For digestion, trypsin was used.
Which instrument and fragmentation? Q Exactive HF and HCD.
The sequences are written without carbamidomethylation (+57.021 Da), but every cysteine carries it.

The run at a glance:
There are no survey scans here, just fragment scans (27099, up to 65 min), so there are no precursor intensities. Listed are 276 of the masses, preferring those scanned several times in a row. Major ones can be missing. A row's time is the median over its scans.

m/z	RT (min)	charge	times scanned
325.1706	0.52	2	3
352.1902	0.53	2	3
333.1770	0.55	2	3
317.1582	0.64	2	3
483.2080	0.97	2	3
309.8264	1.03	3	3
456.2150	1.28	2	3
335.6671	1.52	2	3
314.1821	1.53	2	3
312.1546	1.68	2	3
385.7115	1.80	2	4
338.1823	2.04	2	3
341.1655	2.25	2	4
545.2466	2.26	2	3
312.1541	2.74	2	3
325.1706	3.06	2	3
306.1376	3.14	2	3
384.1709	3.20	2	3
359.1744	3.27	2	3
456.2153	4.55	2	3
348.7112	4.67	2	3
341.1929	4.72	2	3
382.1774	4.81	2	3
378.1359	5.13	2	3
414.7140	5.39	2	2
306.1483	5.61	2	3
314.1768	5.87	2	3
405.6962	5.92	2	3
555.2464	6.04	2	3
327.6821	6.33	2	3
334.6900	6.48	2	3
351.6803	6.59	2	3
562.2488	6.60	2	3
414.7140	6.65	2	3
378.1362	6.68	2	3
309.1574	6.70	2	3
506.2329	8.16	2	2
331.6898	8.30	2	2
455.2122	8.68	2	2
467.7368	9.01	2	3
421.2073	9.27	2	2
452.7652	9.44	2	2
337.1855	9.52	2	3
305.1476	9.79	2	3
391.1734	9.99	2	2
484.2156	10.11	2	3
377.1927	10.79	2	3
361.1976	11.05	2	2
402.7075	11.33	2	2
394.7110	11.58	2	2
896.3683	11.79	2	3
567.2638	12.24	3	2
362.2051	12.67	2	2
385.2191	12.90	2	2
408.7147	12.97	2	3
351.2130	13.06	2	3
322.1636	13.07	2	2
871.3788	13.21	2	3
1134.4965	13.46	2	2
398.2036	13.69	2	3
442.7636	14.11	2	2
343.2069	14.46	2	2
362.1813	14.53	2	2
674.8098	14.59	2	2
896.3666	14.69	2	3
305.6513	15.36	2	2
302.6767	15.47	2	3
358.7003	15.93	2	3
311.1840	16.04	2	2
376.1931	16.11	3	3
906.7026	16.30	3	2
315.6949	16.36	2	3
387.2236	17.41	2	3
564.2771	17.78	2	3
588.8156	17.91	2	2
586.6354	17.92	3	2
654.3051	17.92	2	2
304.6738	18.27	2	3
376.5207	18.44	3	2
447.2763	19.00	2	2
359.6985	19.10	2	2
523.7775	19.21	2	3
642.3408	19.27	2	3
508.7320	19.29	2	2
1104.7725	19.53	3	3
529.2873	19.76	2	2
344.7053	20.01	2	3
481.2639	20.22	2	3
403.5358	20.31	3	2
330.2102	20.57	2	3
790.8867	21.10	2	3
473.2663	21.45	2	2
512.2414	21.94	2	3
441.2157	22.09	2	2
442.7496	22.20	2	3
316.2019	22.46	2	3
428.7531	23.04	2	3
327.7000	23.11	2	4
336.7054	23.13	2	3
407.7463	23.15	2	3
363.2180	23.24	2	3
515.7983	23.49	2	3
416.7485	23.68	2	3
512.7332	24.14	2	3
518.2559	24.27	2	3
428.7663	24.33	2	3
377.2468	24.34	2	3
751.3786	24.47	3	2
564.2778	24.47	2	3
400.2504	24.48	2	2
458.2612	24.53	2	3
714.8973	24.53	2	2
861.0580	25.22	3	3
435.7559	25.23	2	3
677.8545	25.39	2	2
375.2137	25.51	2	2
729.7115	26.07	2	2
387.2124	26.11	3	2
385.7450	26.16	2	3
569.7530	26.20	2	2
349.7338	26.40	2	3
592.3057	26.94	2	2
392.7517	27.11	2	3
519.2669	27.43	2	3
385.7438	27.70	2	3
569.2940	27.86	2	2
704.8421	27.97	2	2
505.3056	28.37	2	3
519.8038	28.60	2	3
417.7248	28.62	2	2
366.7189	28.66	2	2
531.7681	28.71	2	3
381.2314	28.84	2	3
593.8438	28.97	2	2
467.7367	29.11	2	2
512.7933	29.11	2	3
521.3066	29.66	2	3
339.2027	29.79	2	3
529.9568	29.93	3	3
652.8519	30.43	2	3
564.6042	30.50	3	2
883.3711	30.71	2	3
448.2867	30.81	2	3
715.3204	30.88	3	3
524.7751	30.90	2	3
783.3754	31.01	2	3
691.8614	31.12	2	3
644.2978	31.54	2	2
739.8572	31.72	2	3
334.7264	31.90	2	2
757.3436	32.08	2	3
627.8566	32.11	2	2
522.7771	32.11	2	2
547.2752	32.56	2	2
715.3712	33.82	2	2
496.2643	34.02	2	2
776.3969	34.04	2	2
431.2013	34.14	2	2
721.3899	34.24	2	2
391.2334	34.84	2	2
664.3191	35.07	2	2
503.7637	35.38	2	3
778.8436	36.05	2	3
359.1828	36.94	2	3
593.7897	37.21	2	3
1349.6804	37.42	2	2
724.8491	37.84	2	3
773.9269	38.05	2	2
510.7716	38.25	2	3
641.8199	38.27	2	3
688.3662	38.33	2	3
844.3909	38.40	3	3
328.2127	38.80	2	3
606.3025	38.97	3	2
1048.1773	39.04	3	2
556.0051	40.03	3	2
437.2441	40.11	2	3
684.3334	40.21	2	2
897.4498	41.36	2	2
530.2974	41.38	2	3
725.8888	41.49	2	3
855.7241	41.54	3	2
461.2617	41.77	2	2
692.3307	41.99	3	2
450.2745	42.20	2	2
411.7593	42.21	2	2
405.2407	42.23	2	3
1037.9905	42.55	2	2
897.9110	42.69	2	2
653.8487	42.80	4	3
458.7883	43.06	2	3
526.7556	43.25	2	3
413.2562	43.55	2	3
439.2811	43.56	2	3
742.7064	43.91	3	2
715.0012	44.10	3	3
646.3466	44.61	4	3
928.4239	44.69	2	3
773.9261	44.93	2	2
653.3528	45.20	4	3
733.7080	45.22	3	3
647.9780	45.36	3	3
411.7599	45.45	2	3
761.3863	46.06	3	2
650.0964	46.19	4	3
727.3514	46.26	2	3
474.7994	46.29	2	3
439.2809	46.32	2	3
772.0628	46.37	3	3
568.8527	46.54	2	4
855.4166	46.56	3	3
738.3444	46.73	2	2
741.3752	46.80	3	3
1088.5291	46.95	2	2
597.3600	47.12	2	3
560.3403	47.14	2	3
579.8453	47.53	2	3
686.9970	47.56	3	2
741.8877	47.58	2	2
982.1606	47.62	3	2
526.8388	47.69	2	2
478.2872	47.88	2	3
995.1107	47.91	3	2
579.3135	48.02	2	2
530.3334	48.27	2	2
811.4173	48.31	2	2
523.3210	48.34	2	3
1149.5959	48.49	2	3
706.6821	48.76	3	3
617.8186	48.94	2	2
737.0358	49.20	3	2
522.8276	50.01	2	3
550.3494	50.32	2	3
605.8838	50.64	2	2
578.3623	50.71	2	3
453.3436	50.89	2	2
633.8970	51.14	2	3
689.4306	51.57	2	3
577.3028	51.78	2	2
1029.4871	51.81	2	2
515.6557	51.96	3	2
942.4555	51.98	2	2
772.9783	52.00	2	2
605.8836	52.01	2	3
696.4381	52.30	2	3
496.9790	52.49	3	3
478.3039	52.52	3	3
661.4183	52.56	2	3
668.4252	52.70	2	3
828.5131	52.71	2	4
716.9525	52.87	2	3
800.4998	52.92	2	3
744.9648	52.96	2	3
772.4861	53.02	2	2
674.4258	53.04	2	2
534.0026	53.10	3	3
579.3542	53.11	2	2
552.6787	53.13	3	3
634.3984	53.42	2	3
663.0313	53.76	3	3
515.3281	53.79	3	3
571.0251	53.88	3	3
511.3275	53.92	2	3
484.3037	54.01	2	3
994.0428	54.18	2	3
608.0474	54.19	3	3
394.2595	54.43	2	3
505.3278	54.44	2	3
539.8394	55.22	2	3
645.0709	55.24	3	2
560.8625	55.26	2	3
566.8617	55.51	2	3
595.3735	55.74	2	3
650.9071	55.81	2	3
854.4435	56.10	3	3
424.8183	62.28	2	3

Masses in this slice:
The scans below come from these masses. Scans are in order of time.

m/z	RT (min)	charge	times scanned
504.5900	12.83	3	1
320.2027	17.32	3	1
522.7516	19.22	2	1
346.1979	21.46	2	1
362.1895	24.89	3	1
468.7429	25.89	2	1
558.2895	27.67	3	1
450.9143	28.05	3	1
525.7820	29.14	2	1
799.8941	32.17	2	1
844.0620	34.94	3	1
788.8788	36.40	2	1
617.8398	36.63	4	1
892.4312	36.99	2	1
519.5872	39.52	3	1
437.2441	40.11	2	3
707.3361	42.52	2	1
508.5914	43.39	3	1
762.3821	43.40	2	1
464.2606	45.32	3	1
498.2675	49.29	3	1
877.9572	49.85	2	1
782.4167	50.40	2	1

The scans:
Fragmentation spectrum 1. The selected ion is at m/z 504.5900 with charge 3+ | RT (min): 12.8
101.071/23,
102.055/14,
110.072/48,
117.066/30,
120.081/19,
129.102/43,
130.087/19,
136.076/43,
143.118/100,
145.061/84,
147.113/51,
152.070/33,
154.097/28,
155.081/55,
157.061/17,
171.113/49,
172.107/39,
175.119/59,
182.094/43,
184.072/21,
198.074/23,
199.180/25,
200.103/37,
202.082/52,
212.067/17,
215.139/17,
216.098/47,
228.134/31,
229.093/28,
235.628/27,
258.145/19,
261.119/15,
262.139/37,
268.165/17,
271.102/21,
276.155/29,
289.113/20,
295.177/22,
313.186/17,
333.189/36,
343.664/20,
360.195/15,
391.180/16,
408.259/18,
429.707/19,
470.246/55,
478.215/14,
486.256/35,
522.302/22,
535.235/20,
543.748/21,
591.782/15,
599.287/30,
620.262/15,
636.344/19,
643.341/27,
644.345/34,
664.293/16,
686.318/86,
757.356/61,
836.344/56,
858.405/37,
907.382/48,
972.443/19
Annotated peaks: 686.32 (y6), 757.36 (y7), 175.12 (y1), 470.25 (y4), 110.07 (imm. H), 182.09 (b2-H2O), 172.11 (a2), 858.41 (y8), 200.10 (b2), 333.19 (y3), 599.29 (y5), 235.63 (y4++), 101.07 (a1), 522.30 (b5-H2O), 295.18 (b3-H2O), 543.75 (y10++), 535.24 (y10-NH3++), 343.66 (y6++), 429.71 (y8++), 636.34 (b6-H2O), 972.44 (y9), 408.26 (b4-H2O), 313.19 (b3), 591.78 (y11-NH3++), 478.22 (y9-NH3++), 102.06 (imm. E)
Assignment: QAILNNTASEHSAR [99%]

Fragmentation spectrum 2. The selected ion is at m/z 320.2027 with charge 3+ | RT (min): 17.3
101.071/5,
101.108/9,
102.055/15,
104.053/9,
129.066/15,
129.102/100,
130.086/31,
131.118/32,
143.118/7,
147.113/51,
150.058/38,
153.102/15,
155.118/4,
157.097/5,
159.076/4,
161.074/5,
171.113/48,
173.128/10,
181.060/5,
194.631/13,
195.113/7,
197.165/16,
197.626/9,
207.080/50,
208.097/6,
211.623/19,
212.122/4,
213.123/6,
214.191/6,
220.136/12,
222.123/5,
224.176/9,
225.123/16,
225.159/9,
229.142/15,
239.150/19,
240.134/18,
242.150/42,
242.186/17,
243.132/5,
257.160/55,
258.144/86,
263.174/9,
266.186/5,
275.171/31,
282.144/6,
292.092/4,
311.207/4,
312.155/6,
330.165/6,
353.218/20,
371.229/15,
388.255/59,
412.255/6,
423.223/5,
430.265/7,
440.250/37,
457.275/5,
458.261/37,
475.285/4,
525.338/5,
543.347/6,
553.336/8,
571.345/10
Annotated peaks: 129.10 (y1-H2O), 258.14 (y2-NH3), 388.26 (y3), 257.16 (y2-H2O), 147.11 (y1), 458.26 (b4), 440.25 (b4-H2O), 130.09 (y1-NH3), 275.17 (y2), 353.22 (b3-H2O), 242.19 (b2), 371.23 (b3), 102.06 (imm. E), 194.63 (y3++), 571.35 (b5), 224.18 (b2-H2O), 101.11 (a1), 225.16 (b2-NH3), 553.34 (b5-H2O), 430.27 (a4), 312.16 (int. LES-H2O), 543.35 (a5), 330.17 (int. LES), 214.19 (a2), 101.07 (imm. Q)
Assignment: KLESIIQK [99%]

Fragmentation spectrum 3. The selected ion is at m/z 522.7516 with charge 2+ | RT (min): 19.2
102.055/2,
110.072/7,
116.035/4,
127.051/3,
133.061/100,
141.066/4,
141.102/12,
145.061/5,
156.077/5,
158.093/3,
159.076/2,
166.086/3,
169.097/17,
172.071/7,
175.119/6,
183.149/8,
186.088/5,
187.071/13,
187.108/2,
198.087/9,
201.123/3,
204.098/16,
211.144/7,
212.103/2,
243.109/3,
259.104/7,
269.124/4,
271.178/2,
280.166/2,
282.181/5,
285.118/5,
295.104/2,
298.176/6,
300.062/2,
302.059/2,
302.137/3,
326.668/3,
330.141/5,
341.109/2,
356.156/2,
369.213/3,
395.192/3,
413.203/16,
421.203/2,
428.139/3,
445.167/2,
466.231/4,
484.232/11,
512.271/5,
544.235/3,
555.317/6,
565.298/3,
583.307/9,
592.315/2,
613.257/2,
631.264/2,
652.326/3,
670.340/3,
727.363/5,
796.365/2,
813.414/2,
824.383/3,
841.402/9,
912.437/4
Annotated peaks: 133.06 (y1), 169.10 (b2), 413.20 (int. PLSD), 204.10 (y2), 187.07 (y2-NH3), 141.10 (a2), 583.31 (b6), 841.40 (b9), 183.15 (int. PL-CO), 211.14 (int. PL), 259.10 (int. SGN), 172.07 (int. GN), 298.18 (int. PLS), 555.32 (a6), 282.18 (b3), 145.06 (int. SG), 727.36 (b8), 512.27 (int. PLSDV), 186.09 (y2-H2O), 330.14 (int. SGNA), 912.44 (b10), 116.04 (y1-NH3), 466.23 (b5-H2O), 824.38 (b9-NH3), 670.34 (b7), 652.33 (b7-H2O), 369.21 (b4), 544.24 (y6-NH3), 201.12 (int. LS), 302.14 (int. SDV), 127.05 (int. SG-H2O), 565.30 (b6-H2O), 243.11 (int. GNA), 445.17 (y5-NH3), 813.41 (a9), 187.11 (int. VS), 280.17 (int. PLS-H2O)
Assignment: APLSDVSGNAN [99%]

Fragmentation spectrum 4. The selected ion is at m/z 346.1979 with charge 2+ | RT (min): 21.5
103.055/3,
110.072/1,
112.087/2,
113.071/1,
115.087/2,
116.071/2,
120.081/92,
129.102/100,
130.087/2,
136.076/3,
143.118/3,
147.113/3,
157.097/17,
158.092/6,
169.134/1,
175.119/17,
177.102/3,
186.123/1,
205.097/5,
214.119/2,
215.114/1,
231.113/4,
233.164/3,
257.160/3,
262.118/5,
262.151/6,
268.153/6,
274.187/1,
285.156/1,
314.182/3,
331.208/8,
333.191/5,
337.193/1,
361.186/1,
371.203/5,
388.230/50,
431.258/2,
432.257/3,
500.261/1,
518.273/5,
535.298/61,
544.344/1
Annotated peaks: 129.10 (a2), 120.08 (imm. F), 535.30 (y5), 388.23 (y4), 157.10 (b2), 175.12 (y1), 331.21 (y3), 268.15 (y5++), 158.09 (y1-NH3), 518.27 (y5-NH3), 262.12 (int. FGG), 205.10 (int. FG), 371.20 (y4-NH3), 333.19 (a4), 177.10 (int. FG-CO), 314.18 (y3-NH3), 257.16 (y2-NH3), 214.12 (int. GGV), 112.09 (imm. R-NH3), 337.19 (prec-H2O++), 361.19 (b4), 274.19 (y2)
Assignment: GVFGGVR [98%]

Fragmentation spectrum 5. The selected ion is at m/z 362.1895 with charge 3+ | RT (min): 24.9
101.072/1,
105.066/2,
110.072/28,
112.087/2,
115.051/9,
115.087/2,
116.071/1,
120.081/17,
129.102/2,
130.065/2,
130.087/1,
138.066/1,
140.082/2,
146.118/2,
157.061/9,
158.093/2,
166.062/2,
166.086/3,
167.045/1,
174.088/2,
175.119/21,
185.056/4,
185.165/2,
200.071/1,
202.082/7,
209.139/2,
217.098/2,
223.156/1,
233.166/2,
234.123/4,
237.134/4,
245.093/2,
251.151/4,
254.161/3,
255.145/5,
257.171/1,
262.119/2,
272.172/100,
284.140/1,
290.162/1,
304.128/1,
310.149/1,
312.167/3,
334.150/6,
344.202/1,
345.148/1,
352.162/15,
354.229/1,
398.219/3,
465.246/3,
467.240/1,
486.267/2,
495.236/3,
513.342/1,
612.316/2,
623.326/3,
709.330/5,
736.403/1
Annotated peaks: 272.17 (y2), 110.07 (imm. H), 175.12 (y1), 120.08 (imm. F), 352.16 (int. HVD), 202.08 (b2), 255.15 (y2-NH3), 251.15 (int. LH), 185.06 (b2-NH3), 237.13 (int. HV), 234.12 (int. NF-CO), 312.17 (y5++), 398.22 (int. FLH), 465.25 (int. LHVD), 254.16 (y2-H2O), 623.33 (y5), 262.12 (int. NF), 158.09 (y1-NH3), 209.14 (int. HV-CO), 486.27 (y4), 174.09 (a2), 112.09 (imm. R-NH3), 223.16 (int. LH-CO), 736.40 (y6)
Assignment: SNFLHVDPR [99%]

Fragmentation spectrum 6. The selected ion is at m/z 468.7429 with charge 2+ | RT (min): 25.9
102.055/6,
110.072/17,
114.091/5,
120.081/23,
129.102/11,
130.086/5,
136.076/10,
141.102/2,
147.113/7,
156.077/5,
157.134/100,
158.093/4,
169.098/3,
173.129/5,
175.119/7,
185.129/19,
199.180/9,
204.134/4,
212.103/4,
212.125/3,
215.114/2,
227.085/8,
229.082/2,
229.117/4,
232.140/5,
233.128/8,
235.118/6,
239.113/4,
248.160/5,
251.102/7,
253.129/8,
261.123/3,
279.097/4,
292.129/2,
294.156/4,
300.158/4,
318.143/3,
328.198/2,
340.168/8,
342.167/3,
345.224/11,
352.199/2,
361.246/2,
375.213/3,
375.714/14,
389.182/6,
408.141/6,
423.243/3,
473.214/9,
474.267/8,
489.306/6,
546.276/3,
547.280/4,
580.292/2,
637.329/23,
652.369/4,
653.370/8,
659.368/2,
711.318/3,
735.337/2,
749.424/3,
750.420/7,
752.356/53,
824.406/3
Annotated peaks: 157.13 (a2), 752.36 (y6), 637.33 (y5), 185.13 (b2), 345.22 (y3), 136.08 (imm. Y), 474.27 (y4), 175.12 (y1), 251.10 (int. DY-CO), 408.14 (int. DYE), 102.06 (imm. E), 232.14 (y2), 279.10 (int. DY), 158.09 (y1-NH3), 229.12 (int. ID), 300.16 (b3), 215.11 (y2-NH3), 735.34 (y6-NH3), 328.20 (y3-NH3)
Assignment: AIDYEIGR [99%]
Probably mixed in: AIPYGAITK (2+), giving 147.11 (y1), 248.16 (y2), 361.25 (y3), 489.31 (y5), 652.37 (y6), 749.42 (y7)

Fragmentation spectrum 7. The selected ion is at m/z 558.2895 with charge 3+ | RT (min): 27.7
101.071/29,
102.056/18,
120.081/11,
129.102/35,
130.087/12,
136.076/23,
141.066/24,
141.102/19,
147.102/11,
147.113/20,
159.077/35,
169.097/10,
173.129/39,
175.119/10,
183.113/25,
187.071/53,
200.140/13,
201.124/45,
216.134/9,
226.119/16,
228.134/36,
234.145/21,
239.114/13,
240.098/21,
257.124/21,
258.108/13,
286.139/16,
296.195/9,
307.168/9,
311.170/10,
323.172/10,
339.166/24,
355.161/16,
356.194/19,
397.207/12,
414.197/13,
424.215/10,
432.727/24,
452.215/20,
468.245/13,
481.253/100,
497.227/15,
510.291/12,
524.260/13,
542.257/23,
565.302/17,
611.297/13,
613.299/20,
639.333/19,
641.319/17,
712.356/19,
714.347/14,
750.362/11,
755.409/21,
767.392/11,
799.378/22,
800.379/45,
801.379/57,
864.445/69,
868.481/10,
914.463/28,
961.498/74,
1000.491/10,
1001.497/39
Annotated peaks: 481.25 (y8++), 961.50 (y8), 864.45 (y7), 187.07 (b2), 228.13 (int. VQ), 159.08 (a2), 129.10 (y1-H2O), 101.07 (imm. Q), 432.73 (y7++), 136.08 (imm. Y), 542.26 (b5), 234.15 (y2), 257.12 (int. QQ), 240.10 (int. QE-H2O), 147.11 (y1), 452.22 (int. PPQE), 356.19 (int. VQQ), 712.36 (b7), 141.10 (int. AP-CO), 639.33 (y5), 102.06 (imm. E), 641.32 (b6), 565.30 (int. PPQEI), 226.12 (int. PQ), 355.16 (int. PQE), 286.14 (b3), 200.14 (int. VQ-CO), 468.25 (int. PQEI), 258.11 (int. QE), 414.20 (b4), 510.29 (y4), 397.21 (y3), 130.09 (y1-NH3), 750.36 (y6-NH3), 767.39 (y6), 169.10 (int. AP), 424.22 (y7-NH3++), 323.17 (int. PPQ), 216.13 (y2-H2O)
Assignment: GEVQQVAPPQEIYSK [99%]

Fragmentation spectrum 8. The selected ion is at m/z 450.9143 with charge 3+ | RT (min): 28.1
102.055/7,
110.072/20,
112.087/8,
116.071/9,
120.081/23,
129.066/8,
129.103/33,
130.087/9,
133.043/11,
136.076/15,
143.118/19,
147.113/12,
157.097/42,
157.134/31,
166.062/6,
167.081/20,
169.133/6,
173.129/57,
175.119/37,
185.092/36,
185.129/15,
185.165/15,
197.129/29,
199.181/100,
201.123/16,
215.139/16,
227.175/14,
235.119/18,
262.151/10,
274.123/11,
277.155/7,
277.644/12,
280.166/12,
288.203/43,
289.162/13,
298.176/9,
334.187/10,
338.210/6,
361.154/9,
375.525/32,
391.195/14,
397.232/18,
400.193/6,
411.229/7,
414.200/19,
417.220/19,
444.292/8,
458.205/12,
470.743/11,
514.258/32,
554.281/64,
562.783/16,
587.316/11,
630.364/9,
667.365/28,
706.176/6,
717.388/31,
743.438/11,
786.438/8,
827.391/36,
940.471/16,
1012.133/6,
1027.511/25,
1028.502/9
Annotated peaks: 199.18 (a2), 554.28 (y4), 175.12 (y1), 827.39 (y6), 375.53 (y9+++), 514.26 (y8++), 667.37 (y5), 1027.51 (y8), 110.07 (imm. H), 414.20 (y6++), 417.22 (y3), 940.47 (y7), 562.78 (y9++), 227.18 (b2), 289.16 (y2), 280.17 (int. IPS-H2O), 277.64 (y4++), 458.21 (int. PSLC), 470.74 (y7++), 133.04 (imm. C(cam)), 334.19 (y5++), 361.15 (int. SLC), 298.18 (int. IPS), 112.09 (imm. R-NH3), 400.19 (y3-NH3)
Assignment: IIPSLCIHQNR [99%]

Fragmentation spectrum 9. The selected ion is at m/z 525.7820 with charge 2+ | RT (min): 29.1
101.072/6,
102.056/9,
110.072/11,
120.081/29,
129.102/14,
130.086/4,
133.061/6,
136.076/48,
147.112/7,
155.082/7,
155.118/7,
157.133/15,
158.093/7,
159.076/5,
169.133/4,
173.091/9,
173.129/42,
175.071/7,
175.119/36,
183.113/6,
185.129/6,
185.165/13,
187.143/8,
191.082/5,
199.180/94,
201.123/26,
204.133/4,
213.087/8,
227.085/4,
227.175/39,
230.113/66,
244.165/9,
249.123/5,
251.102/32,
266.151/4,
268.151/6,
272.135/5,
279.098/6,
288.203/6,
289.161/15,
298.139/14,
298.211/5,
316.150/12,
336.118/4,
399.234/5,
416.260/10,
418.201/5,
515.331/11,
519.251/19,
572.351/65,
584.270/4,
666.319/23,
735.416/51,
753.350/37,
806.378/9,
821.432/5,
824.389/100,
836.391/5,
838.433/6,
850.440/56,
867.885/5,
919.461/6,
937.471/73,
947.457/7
Annotated peaks: 824.39 (y7), 199.18 (a2), 937.47 (y8), 227.18 (b2), 753.35 (y6), 175.12 (y1), 120.08 (imm. F), 666.32 (y5), 519.25 (y4), 289.16 (y2), 157.13 (int. LA-CO), 102.06 (imm. E), 806.38 (y7-H2O), 158.09 (y1-NH3), 185.13 (int. LA), 919.46 (y8-H2O), 249.12 (int. FT), 159.08 (int. AS), 418.20 (y3), 298.21 (b3), 272.14 (y2-NH3)
Assignment: LLASFTENR [99%]

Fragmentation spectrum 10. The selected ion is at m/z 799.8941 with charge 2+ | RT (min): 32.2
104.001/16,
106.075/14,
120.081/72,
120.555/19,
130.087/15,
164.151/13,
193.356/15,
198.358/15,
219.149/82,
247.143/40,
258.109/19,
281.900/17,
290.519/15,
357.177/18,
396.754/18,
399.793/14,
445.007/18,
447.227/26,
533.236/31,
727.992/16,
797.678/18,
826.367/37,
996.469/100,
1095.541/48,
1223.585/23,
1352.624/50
Annotated peaks: 996.47 (y9), 219.15 (a2), 120.08 (imm. F), 1352.62 (y13), 1095.54 (y10), 247.14 (b2), 826.37 (y7), 447.23 (y4), 1223.59 (y12), 258.11 (int. EGA), 357.18 (int. VEGA)
Assignment: FVEGAVGIYSESGQR [90%]

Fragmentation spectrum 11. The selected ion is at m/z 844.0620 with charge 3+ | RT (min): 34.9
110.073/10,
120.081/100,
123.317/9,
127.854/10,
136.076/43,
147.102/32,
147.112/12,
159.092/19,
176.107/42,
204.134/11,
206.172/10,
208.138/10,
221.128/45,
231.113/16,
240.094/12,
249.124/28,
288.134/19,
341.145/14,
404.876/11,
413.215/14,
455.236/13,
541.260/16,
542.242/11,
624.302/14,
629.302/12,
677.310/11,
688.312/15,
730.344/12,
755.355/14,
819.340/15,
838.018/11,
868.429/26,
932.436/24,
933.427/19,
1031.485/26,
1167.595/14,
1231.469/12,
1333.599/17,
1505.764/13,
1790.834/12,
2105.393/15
Annotated peaks: 120.08 (imm. F), 221.13 (a2), 136.08 (imm. Y), 249.12 (b2), 1031.49 (y8), 868.43 (y7-CH4SO), 932.44 (y7), 933.43 (b11), 288.13 (b3-H2O), 1333.60 (y11), 231.11 (b2-H2O), 819.34 (y6), 688.31 (y5), 413.22 (y3), 147.11 (y1), 110.07 (imm. H)
Assignment: FTGSGGANGIATYSNTVIMM(+15.99)QHEK [80%]; FTGSGGANGIATYSNTVIM(+15.99)MQHEK [10%]
These differ only in where the modification sits.

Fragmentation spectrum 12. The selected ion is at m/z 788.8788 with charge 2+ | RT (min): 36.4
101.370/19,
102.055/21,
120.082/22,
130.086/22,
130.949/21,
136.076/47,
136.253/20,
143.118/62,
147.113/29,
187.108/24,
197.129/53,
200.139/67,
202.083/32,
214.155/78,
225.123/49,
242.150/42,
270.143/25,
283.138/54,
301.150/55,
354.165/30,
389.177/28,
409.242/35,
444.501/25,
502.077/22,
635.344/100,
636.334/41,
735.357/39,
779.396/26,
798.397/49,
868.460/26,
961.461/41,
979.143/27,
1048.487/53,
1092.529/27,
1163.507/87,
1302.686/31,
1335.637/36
Annotated peaks: 635.34 (y5), 1163.51 (y9), 301.15 (b3), 283.14 (b3-H2O), 1048.49 (y8), 798.40 (y6), 136.08 (imm. Y), 961.46 (y7), 409.24 (y3), 202.08 (int. SN), 147.11 (y1), 187.11 (b2), 130.09 (y1-NH3), 102.06 (imm. E)
Assignment: VSNIDSYYPEYVK [99%]

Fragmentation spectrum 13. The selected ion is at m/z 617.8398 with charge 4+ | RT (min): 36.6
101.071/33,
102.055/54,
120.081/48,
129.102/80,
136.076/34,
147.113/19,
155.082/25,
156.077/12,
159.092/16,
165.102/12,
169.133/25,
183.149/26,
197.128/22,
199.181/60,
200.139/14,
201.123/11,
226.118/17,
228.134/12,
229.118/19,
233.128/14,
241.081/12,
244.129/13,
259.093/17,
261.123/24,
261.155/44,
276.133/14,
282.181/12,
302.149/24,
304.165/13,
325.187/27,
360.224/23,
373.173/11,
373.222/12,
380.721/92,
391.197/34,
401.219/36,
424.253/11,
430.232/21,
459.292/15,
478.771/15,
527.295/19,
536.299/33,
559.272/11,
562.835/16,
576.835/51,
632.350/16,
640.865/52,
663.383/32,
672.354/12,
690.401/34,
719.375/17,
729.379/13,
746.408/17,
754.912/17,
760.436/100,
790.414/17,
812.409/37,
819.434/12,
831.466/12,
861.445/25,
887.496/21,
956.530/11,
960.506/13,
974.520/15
Annotated peaks: 760.44 (y7), 380.72 (y7++), 129.10 (y1-H2O), 102.06 (imm. E), 640.87 (b12++), 576.84 (b11++), 120.08 (imm. F), 261.16 (y2), 401.22 (int. PGFV), 690.40 (b13++), 101.07 (imm. Q), 663.38 (y6), 325.19 (int. PVQ), 169.13 (int. VP-CO), 155.08 (int. PG), 302.15 (int. PGF), 360.22 (y3), 197.13 (int. VP), 527.30 (b10++), 147.11 (y1), 229.12 (int. DI), 746.41 (b14-NH3++), 259.09 (int. EE), 226.12 (int. APG), 754.91 (b14++), 632.35 (b12-NH3++), 459.29 (y4), 478.77 (b9++), 200.14 (int. VQ-CO), 244.13 (y2-NH3), 304.17 (int. GFV), 960.51 (y9), 729.38 (b7), 228.13 (int. VQ), 241.08 (int. EE-H2O), 819.43 (b15++), 831.47 (y8), 672.35 (b6), 424.25 (int. VPVQ), 956.53 (b9), 201.12 (int. DI-CO), 559.27 (b5)
Assignment: KVSEDIGKVPVQVEEAPGFVVNK [99%]

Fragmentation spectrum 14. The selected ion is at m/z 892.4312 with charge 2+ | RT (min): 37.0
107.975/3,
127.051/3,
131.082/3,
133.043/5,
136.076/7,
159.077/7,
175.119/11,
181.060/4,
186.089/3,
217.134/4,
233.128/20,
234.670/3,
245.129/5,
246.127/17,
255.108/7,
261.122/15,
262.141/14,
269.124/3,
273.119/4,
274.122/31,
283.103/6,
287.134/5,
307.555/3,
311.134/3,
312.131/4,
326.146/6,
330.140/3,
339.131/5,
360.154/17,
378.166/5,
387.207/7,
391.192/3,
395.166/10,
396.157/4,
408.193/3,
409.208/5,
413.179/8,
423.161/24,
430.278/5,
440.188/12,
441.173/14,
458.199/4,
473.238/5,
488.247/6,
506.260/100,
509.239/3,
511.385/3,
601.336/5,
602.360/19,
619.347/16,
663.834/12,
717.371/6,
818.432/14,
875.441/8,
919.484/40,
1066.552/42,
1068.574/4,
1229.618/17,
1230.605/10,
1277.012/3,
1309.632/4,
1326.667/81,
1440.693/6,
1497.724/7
Annotated peaks: 1326.67 (y12), 1066.55 (y10), 919.48 (y9), 233.13 (int. PY-CO), 602.36 (y6), 1229.62 (y11), 261.12 (int. PY), 441.17 (b6-NH3), 818.43 (y8), 663.83 (y12++), 440.19 (b6-H2O), 175.12 (y1), 255.11 (int. TGN-H2O), 1497.72 (y14), 136.08 (imm. Y), 159.08 (int. GT), 326.15 (b5-H2O), 1440.69 (y13), 430.28 (y4), 287.13 (b4), 458.20 (b6), 1309.63 (y12-NH3), 273.12 (int. TGN), 186.09 (b3), 509.24 (int. PYFT), 131.08 (int. GT-CO), 408.19 (int. PYF), 269.12 (b4-H2O), 330.14 (int. GTGN)
Assignment: GAGTGNPYFTTDTAAALR [99%]

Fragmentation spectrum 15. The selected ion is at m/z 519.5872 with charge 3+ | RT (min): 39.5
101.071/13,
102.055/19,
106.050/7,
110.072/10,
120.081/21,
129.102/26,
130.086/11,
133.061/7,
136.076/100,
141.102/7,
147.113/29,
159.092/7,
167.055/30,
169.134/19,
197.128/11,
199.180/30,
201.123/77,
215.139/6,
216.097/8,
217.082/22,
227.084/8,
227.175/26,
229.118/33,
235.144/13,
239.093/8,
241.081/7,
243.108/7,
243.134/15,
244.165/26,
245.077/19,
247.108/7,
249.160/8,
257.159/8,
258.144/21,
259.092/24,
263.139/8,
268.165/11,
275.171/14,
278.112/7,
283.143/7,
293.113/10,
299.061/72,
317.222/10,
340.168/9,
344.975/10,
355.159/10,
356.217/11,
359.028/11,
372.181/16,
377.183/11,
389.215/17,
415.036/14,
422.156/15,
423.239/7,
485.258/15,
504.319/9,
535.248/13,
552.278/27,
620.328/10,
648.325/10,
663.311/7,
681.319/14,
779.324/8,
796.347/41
Annotated peaks: 136.08 (imm. Y), 796.35 (y6), 199.18 (a2), 147.11 (y1), 552.28 (y4), 129.10 (y1-H2O), 227.18 (b2), 258.14 (y2-NH3), 102.06 (imm. E), 389.22 (y3), 422.16 (int. EEY), 485.26 (b4), 681.32 (y5), 275.17 (y2), 535.25 (y4-NH3), 101.07 (imm. Q), 356.22 (b3), 130.09 (y1-NH3), 620.33 (a5), 648.33 (b5), 257.16 (y2-H2O), 779.32 (y6-NH3), 663.31 (y5-H2O)
Assignment: LLEEYIDEYNQK [99%]

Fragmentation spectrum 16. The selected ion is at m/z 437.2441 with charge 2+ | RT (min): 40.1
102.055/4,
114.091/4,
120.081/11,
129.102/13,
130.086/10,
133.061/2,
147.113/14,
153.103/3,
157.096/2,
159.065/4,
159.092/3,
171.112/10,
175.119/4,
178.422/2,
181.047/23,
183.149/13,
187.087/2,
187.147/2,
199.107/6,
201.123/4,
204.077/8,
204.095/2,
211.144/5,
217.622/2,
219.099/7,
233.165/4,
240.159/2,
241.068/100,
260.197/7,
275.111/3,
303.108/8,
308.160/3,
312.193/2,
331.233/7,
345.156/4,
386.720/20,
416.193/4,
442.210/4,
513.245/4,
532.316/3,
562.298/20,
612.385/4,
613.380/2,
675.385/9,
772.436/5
Annotated peaks: no assignments
Assignment: unidentified

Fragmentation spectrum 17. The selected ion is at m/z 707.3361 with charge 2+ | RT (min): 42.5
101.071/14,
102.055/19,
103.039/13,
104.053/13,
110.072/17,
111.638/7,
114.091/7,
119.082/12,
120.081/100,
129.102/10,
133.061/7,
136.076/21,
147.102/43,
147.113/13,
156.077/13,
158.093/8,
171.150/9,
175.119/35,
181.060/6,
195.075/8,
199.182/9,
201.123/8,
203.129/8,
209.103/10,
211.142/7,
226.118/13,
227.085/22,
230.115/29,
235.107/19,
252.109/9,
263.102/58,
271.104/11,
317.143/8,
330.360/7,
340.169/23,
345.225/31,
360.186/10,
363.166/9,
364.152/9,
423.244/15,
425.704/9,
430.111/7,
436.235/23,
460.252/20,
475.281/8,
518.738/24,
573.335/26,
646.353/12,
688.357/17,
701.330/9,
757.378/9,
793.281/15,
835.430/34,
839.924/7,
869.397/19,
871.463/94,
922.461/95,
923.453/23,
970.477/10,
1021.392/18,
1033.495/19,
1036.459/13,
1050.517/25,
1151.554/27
Annotated peaks: 120.08 (imm. F), 922.46 (y8), 263.10 (b2), 175.12 (y1), 835.43 (y7), 345.23 (y3), 230.12 (int. TQ), 1151.55 (y10), 573.34 (y5), 1050.52 (y9), 460.25 (y4), 235.11 (a2), 1033.50 (y9-NH3), 688.36 (y6), 101.07 (imm. Q), 363.17 (int. QSF), 364.15 (b3), 317.14 (int. TQS), 158.09 (y1-NH3)
Assignment: FDTQSFDLDAVR [99%]

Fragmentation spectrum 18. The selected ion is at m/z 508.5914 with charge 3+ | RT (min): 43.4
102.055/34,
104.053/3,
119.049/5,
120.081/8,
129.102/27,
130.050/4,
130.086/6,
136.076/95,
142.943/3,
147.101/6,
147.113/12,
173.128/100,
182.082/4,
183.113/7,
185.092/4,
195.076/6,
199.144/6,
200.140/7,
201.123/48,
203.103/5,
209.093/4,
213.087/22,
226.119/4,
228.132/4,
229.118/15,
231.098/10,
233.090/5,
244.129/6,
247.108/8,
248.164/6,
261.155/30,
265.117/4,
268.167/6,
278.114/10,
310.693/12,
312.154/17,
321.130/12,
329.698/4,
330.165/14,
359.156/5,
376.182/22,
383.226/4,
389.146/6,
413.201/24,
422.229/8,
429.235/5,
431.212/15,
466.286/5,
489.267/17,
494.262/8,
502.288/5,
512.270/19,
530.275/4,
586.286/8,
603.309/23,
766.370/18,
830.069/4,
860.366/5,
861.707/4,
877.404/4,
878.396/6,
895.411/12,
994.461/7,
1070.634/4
Annotated peaks: 173.13 (a2), 136.08 (imm. Y), 201.12 (b2), 102.06 (imm. E), 261.16 (y2), 129.10 (y1-H2O), 413.20 (b4-H2O), 603.31 (y5), 213.09 (int. ET-H2O), 376.18 (y3), 512.27 (b5-H2O), 766.37 (y6), 312.15 (b3-H2O), 489.27 (y4), 229.12 (int. VE), 431.21 (b4), 330.17 (b3), 895.41 (y7), 147.11 (y1), 231.10 (int. ET), 278.11 (int. YN), 586.29 (y5-NH3), 200.14 (int. NL-CO), 183.11 (b2-H2O), 130.09 (y1-NH3), 244.13 (y2-NH3), 199.14 (int. VV), 429.24 (int. ETVV), 203.10 (int. ET-CO), 359.16 (y3-NH3), 228.13 (int. NL), 877.40 (y7-H2O)
Assignment: SIETVVEYNLDNK [99%]

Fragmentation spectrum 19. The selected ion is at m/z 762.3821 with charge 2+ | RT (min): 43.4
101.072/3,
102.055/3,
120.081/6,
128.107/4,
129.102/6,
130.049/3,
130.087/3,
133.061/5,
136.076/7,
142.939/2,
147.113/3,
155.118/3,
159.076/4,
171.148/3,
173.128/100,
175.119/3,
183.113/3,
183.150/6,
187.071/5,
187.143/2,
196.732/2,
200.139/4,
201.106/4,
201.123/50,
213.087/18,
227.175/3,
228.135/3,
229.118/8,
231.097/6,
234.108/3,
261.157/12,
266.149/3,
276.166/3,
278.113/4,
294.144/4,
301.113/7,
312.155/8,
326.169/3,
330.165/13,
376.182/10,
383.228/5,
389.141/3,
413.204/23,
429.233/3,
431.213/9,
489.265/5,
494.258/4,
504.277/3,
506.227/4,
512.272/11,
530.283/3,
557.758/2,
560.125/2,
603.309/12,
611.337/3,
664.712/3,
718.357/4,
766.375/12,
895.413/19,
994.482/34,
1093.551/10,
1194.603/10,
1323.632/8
The same neutral mass as scan 18, at another charge and at about the same time. Shared peaks include that scan's b4, y1, y2, y3, y4, y5, y6 and y7.
Annotated peaks: 173.13 (a2), 201.12 (b2), 994.48 (y8), 413.20 (b4-H2O), 895.41 (y7), 213.09 (int. ET-H2O), 330.17 (b3), 766.38 (y6), 603.31 (y5), 261.16 (y2), 512.27 (b5-H2O), 1093.55 (y9), 1194.60 (y10), 376.18 (y3), 431.21 (b4), 1323.63 (y11), 312.16 (b3-H2O), 229.12 (int. VE), 136.08 (imm. Y), 129.10 (y1-H2O), 231.10 (int. ET), 489.27 (y4), 200.14 (int. NL-CO), 278.11 (int. YN), 506.23 (int. VEYN), 130.09 (y1-NH3), 147.11 (y1), 102.06 (imm. E), 228.14 (int. NL), 530.28 (b5), 429.23 (int. ETVV), 611.34 (b6-H2O), 183.11 (b2-H2O)
Assignment: SIETVVEYNLDNK [99%]

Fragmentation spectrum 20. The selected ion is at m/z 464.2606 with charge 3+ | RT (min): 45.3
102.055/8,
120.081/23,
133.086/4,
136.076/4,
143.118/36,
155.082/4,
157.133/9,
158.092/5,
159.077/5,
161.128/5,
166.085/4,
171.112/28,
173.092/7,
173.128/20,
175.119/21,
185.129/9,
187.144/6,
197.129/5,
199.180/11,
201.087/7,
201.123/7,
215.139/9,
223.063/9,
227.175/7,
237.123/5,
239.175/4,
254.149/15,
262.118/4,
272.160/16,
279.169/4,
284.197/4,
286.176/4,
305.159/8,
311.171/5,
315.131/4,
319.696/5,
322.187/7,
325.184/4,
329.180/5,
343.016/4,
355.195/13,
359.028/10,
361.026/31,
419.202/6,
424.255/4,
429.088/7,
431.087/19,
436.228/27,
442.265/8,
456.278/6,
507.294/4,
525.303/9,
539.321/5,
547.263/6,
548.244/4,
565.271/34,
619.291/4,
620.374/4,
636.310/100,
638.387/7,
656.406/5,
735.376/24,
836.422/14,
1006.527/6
Annotated peaks: 636.31 (y5), 143.12 (a2), 565.27 (y4), 171.11 (b2), 436.23 (y3), 735.38 (y6), 120.08 (imm. F), 175.12 (y1), 173.13 (int. TV-CO), 272.16 (int. LTG), 254.15 (int. LTG-H2O), 836.42 (y7), 215.14 (int. LT), 185.13 (int. AL), 157.13 (int. AL-CO), 102.06 (imm. E), 305.16 (y2-NH3), 442.27 (b5), 173.09 (int. AE-CO), 638.39 (b7-H2O), 322.19 (y2), 201.12 (int. TV), 201.09 (int. AE), 187.14 (int. LT-CO), 547.26 (y4-H2O), 419.20 (y3-NH3), 1006.53 (y9), 197.13 (int. LT-H2O), 158.09 (y1-NH3), 159.08 (int. TG), 315.13 (int. AEN), 548.24 (y4-NH3), 284.20 (b3), 286.18 (int. ALT), 262.12 (int. NF), 424.26 (b5-H2O)
Assignment: VALTGLTVAENFR [99%]

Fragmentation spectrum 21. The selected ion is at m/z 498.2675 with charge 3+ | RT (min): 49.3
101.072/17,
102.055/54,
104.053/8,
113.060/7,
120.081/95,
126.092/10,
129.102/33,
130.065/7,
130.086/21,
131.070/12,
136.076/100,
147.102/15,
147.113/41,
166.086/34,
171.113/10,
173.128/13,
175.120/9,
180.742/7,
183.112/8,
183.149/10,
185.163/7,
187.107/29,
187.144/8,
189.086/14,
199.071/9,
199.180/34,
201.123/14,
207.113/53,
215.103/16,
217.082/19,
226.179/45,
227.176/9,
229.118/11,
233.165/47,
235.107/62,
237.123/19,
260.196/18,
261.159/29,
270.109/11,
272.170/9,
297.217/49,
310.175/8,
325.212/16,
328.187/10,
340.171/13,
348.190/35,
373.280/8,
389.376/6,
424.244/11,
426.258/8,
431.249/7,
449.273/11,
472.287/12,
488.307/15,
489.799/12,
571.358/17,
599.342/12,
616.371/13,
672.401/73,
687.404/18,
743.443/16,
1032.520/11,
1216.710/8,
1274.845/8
Annotated peaks: 136.08 (imm. Y), 235.11 (b2), 102.06 (imm. E), 207.11 (a2), 147.11 (y1), 348.19 (b3), 129.10 (y1-H2O), 130.09 (y1-NH3), 687.40 (y6), 260.20 (y2), 101.07 (imm. Q), 488.31 (y4), 616.37 (y5), 599.34 (y5-NH3), 1032.52 (y9), 187.14 (y3++), 373.28 (y3)
Assignment: AYLISEEAQDLLK [99%]

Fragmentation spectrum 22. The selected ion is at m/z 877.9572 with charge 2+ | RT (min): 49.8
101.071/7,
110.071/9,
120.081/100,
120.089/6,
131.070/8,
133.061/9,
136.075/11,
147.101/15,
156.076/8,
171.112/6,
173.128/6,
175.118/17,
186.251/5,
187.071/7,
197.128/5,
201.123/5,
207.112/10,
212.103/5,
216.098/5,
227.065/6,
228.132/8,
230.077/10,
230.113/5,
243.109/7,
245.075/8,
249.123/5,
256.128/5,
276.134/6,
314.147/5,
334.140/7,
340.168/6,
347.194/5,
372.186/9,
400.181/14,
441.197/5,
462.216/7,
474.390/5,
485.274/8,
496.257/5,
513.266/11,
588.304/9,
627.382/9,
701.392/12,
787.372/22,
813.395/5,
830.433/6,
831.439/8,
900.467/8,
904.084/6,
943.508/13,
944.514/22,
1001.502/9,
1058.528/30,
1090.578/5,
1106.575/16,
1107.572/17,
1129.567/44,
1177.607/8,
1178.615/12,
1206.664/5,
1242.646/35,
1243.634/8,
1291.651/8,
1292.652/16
Annotated peaks: 1129.57 (y11), 1242.65 (y12), 1058.53 (y10), 175.12 (y1), 400.18 (b5), 513.27 (b6), 230.08 (b3), 1001.50 (y9), 627.38 (y5), 372.19 (a5), 485.27 (a6), 228.13 (int. GGL), 243.11 (int. AGGG)
Assignment: DGGLGIIAGGGMEPELLR [90%]

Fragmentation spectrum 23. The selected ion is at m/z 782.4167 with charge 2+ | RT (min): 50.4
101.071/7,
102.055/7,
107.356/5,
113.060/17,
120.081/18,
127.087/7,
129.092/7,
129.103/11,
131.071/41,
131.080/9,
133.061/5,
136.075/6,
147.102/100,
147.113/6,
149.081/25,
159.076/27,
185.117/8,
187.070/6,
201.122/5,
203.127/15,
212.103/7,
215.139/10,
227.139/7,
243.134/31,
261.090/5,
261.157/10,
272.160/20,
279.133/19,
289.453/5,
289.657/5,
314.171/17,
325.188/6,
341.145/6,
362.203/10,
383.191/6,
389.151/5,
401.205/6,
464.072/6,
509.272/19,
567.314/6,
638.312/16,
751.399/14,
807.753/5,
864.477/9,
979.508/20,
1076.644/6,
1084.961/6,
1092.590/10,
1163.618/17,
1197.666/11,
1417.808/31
Annotated peaks: 159.08 (b2), 979.51 (y8), 272.16 (b3), 509.27 (y4), 120.08 (imm. F), 1163.62 (y10), 314.17 (int. ALE), 638.31 (y5), 751.40 (y6), 129.10 (y1-H2O), 261.16 (y2), 1092.59 (y9), 362.20 (y3), 131.08 (a2), 864.48 (y7), 102.06 (imm. E), 383.19 (b4-H2O), 147.11 (y1), 567.31 (b6-H2O), 401.21 (b4)
Assignment: SALEALDILEFTNK [99%]

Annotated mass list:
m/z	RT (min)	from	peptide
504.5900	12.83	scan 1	QAILNNTASEHSAR
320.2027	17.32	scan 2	KLESIIQK
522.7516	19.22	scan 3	APLSDVSGNAN
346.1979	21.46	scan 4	GVFGGVR
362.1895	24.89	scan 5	SNFLHVDPR
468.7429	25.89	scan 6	AIDYEIGR
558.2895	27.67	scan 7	GEVQQVAPPQEIYSK
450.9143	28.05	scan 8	IIPSLCIHQNR
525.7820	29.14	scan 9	LLASFTENR
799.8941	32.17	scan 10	FVEGAVGIYSESGQR
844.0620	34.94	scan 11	FTGSGGANGIATYSNTVIMM(+15.99)QHEK (site uncertain)
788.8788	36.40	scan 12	VSNIDSYYPEYVK
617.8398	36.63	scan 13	KVSEDIGKVPVQVEEAPGFVVNK
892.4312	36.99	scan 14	GAGTGNPYFTTDTAAALR
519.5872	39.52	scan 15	LLEEYIDEYNQK
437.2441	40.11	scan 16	no label
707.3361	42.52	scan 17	FDTQSFDLDAVR
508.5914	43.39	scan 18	SIETVVEYNLDNK
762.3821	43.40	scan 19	SIETVVEYNLDNK
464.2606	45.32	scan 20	VALTGLTVAENFR
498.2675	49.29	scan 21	AYLISEEAQDLLK
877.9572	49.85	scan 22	DGGLGIIAGGGMEPELLR
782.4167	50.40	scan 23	SALEALDILEFTNK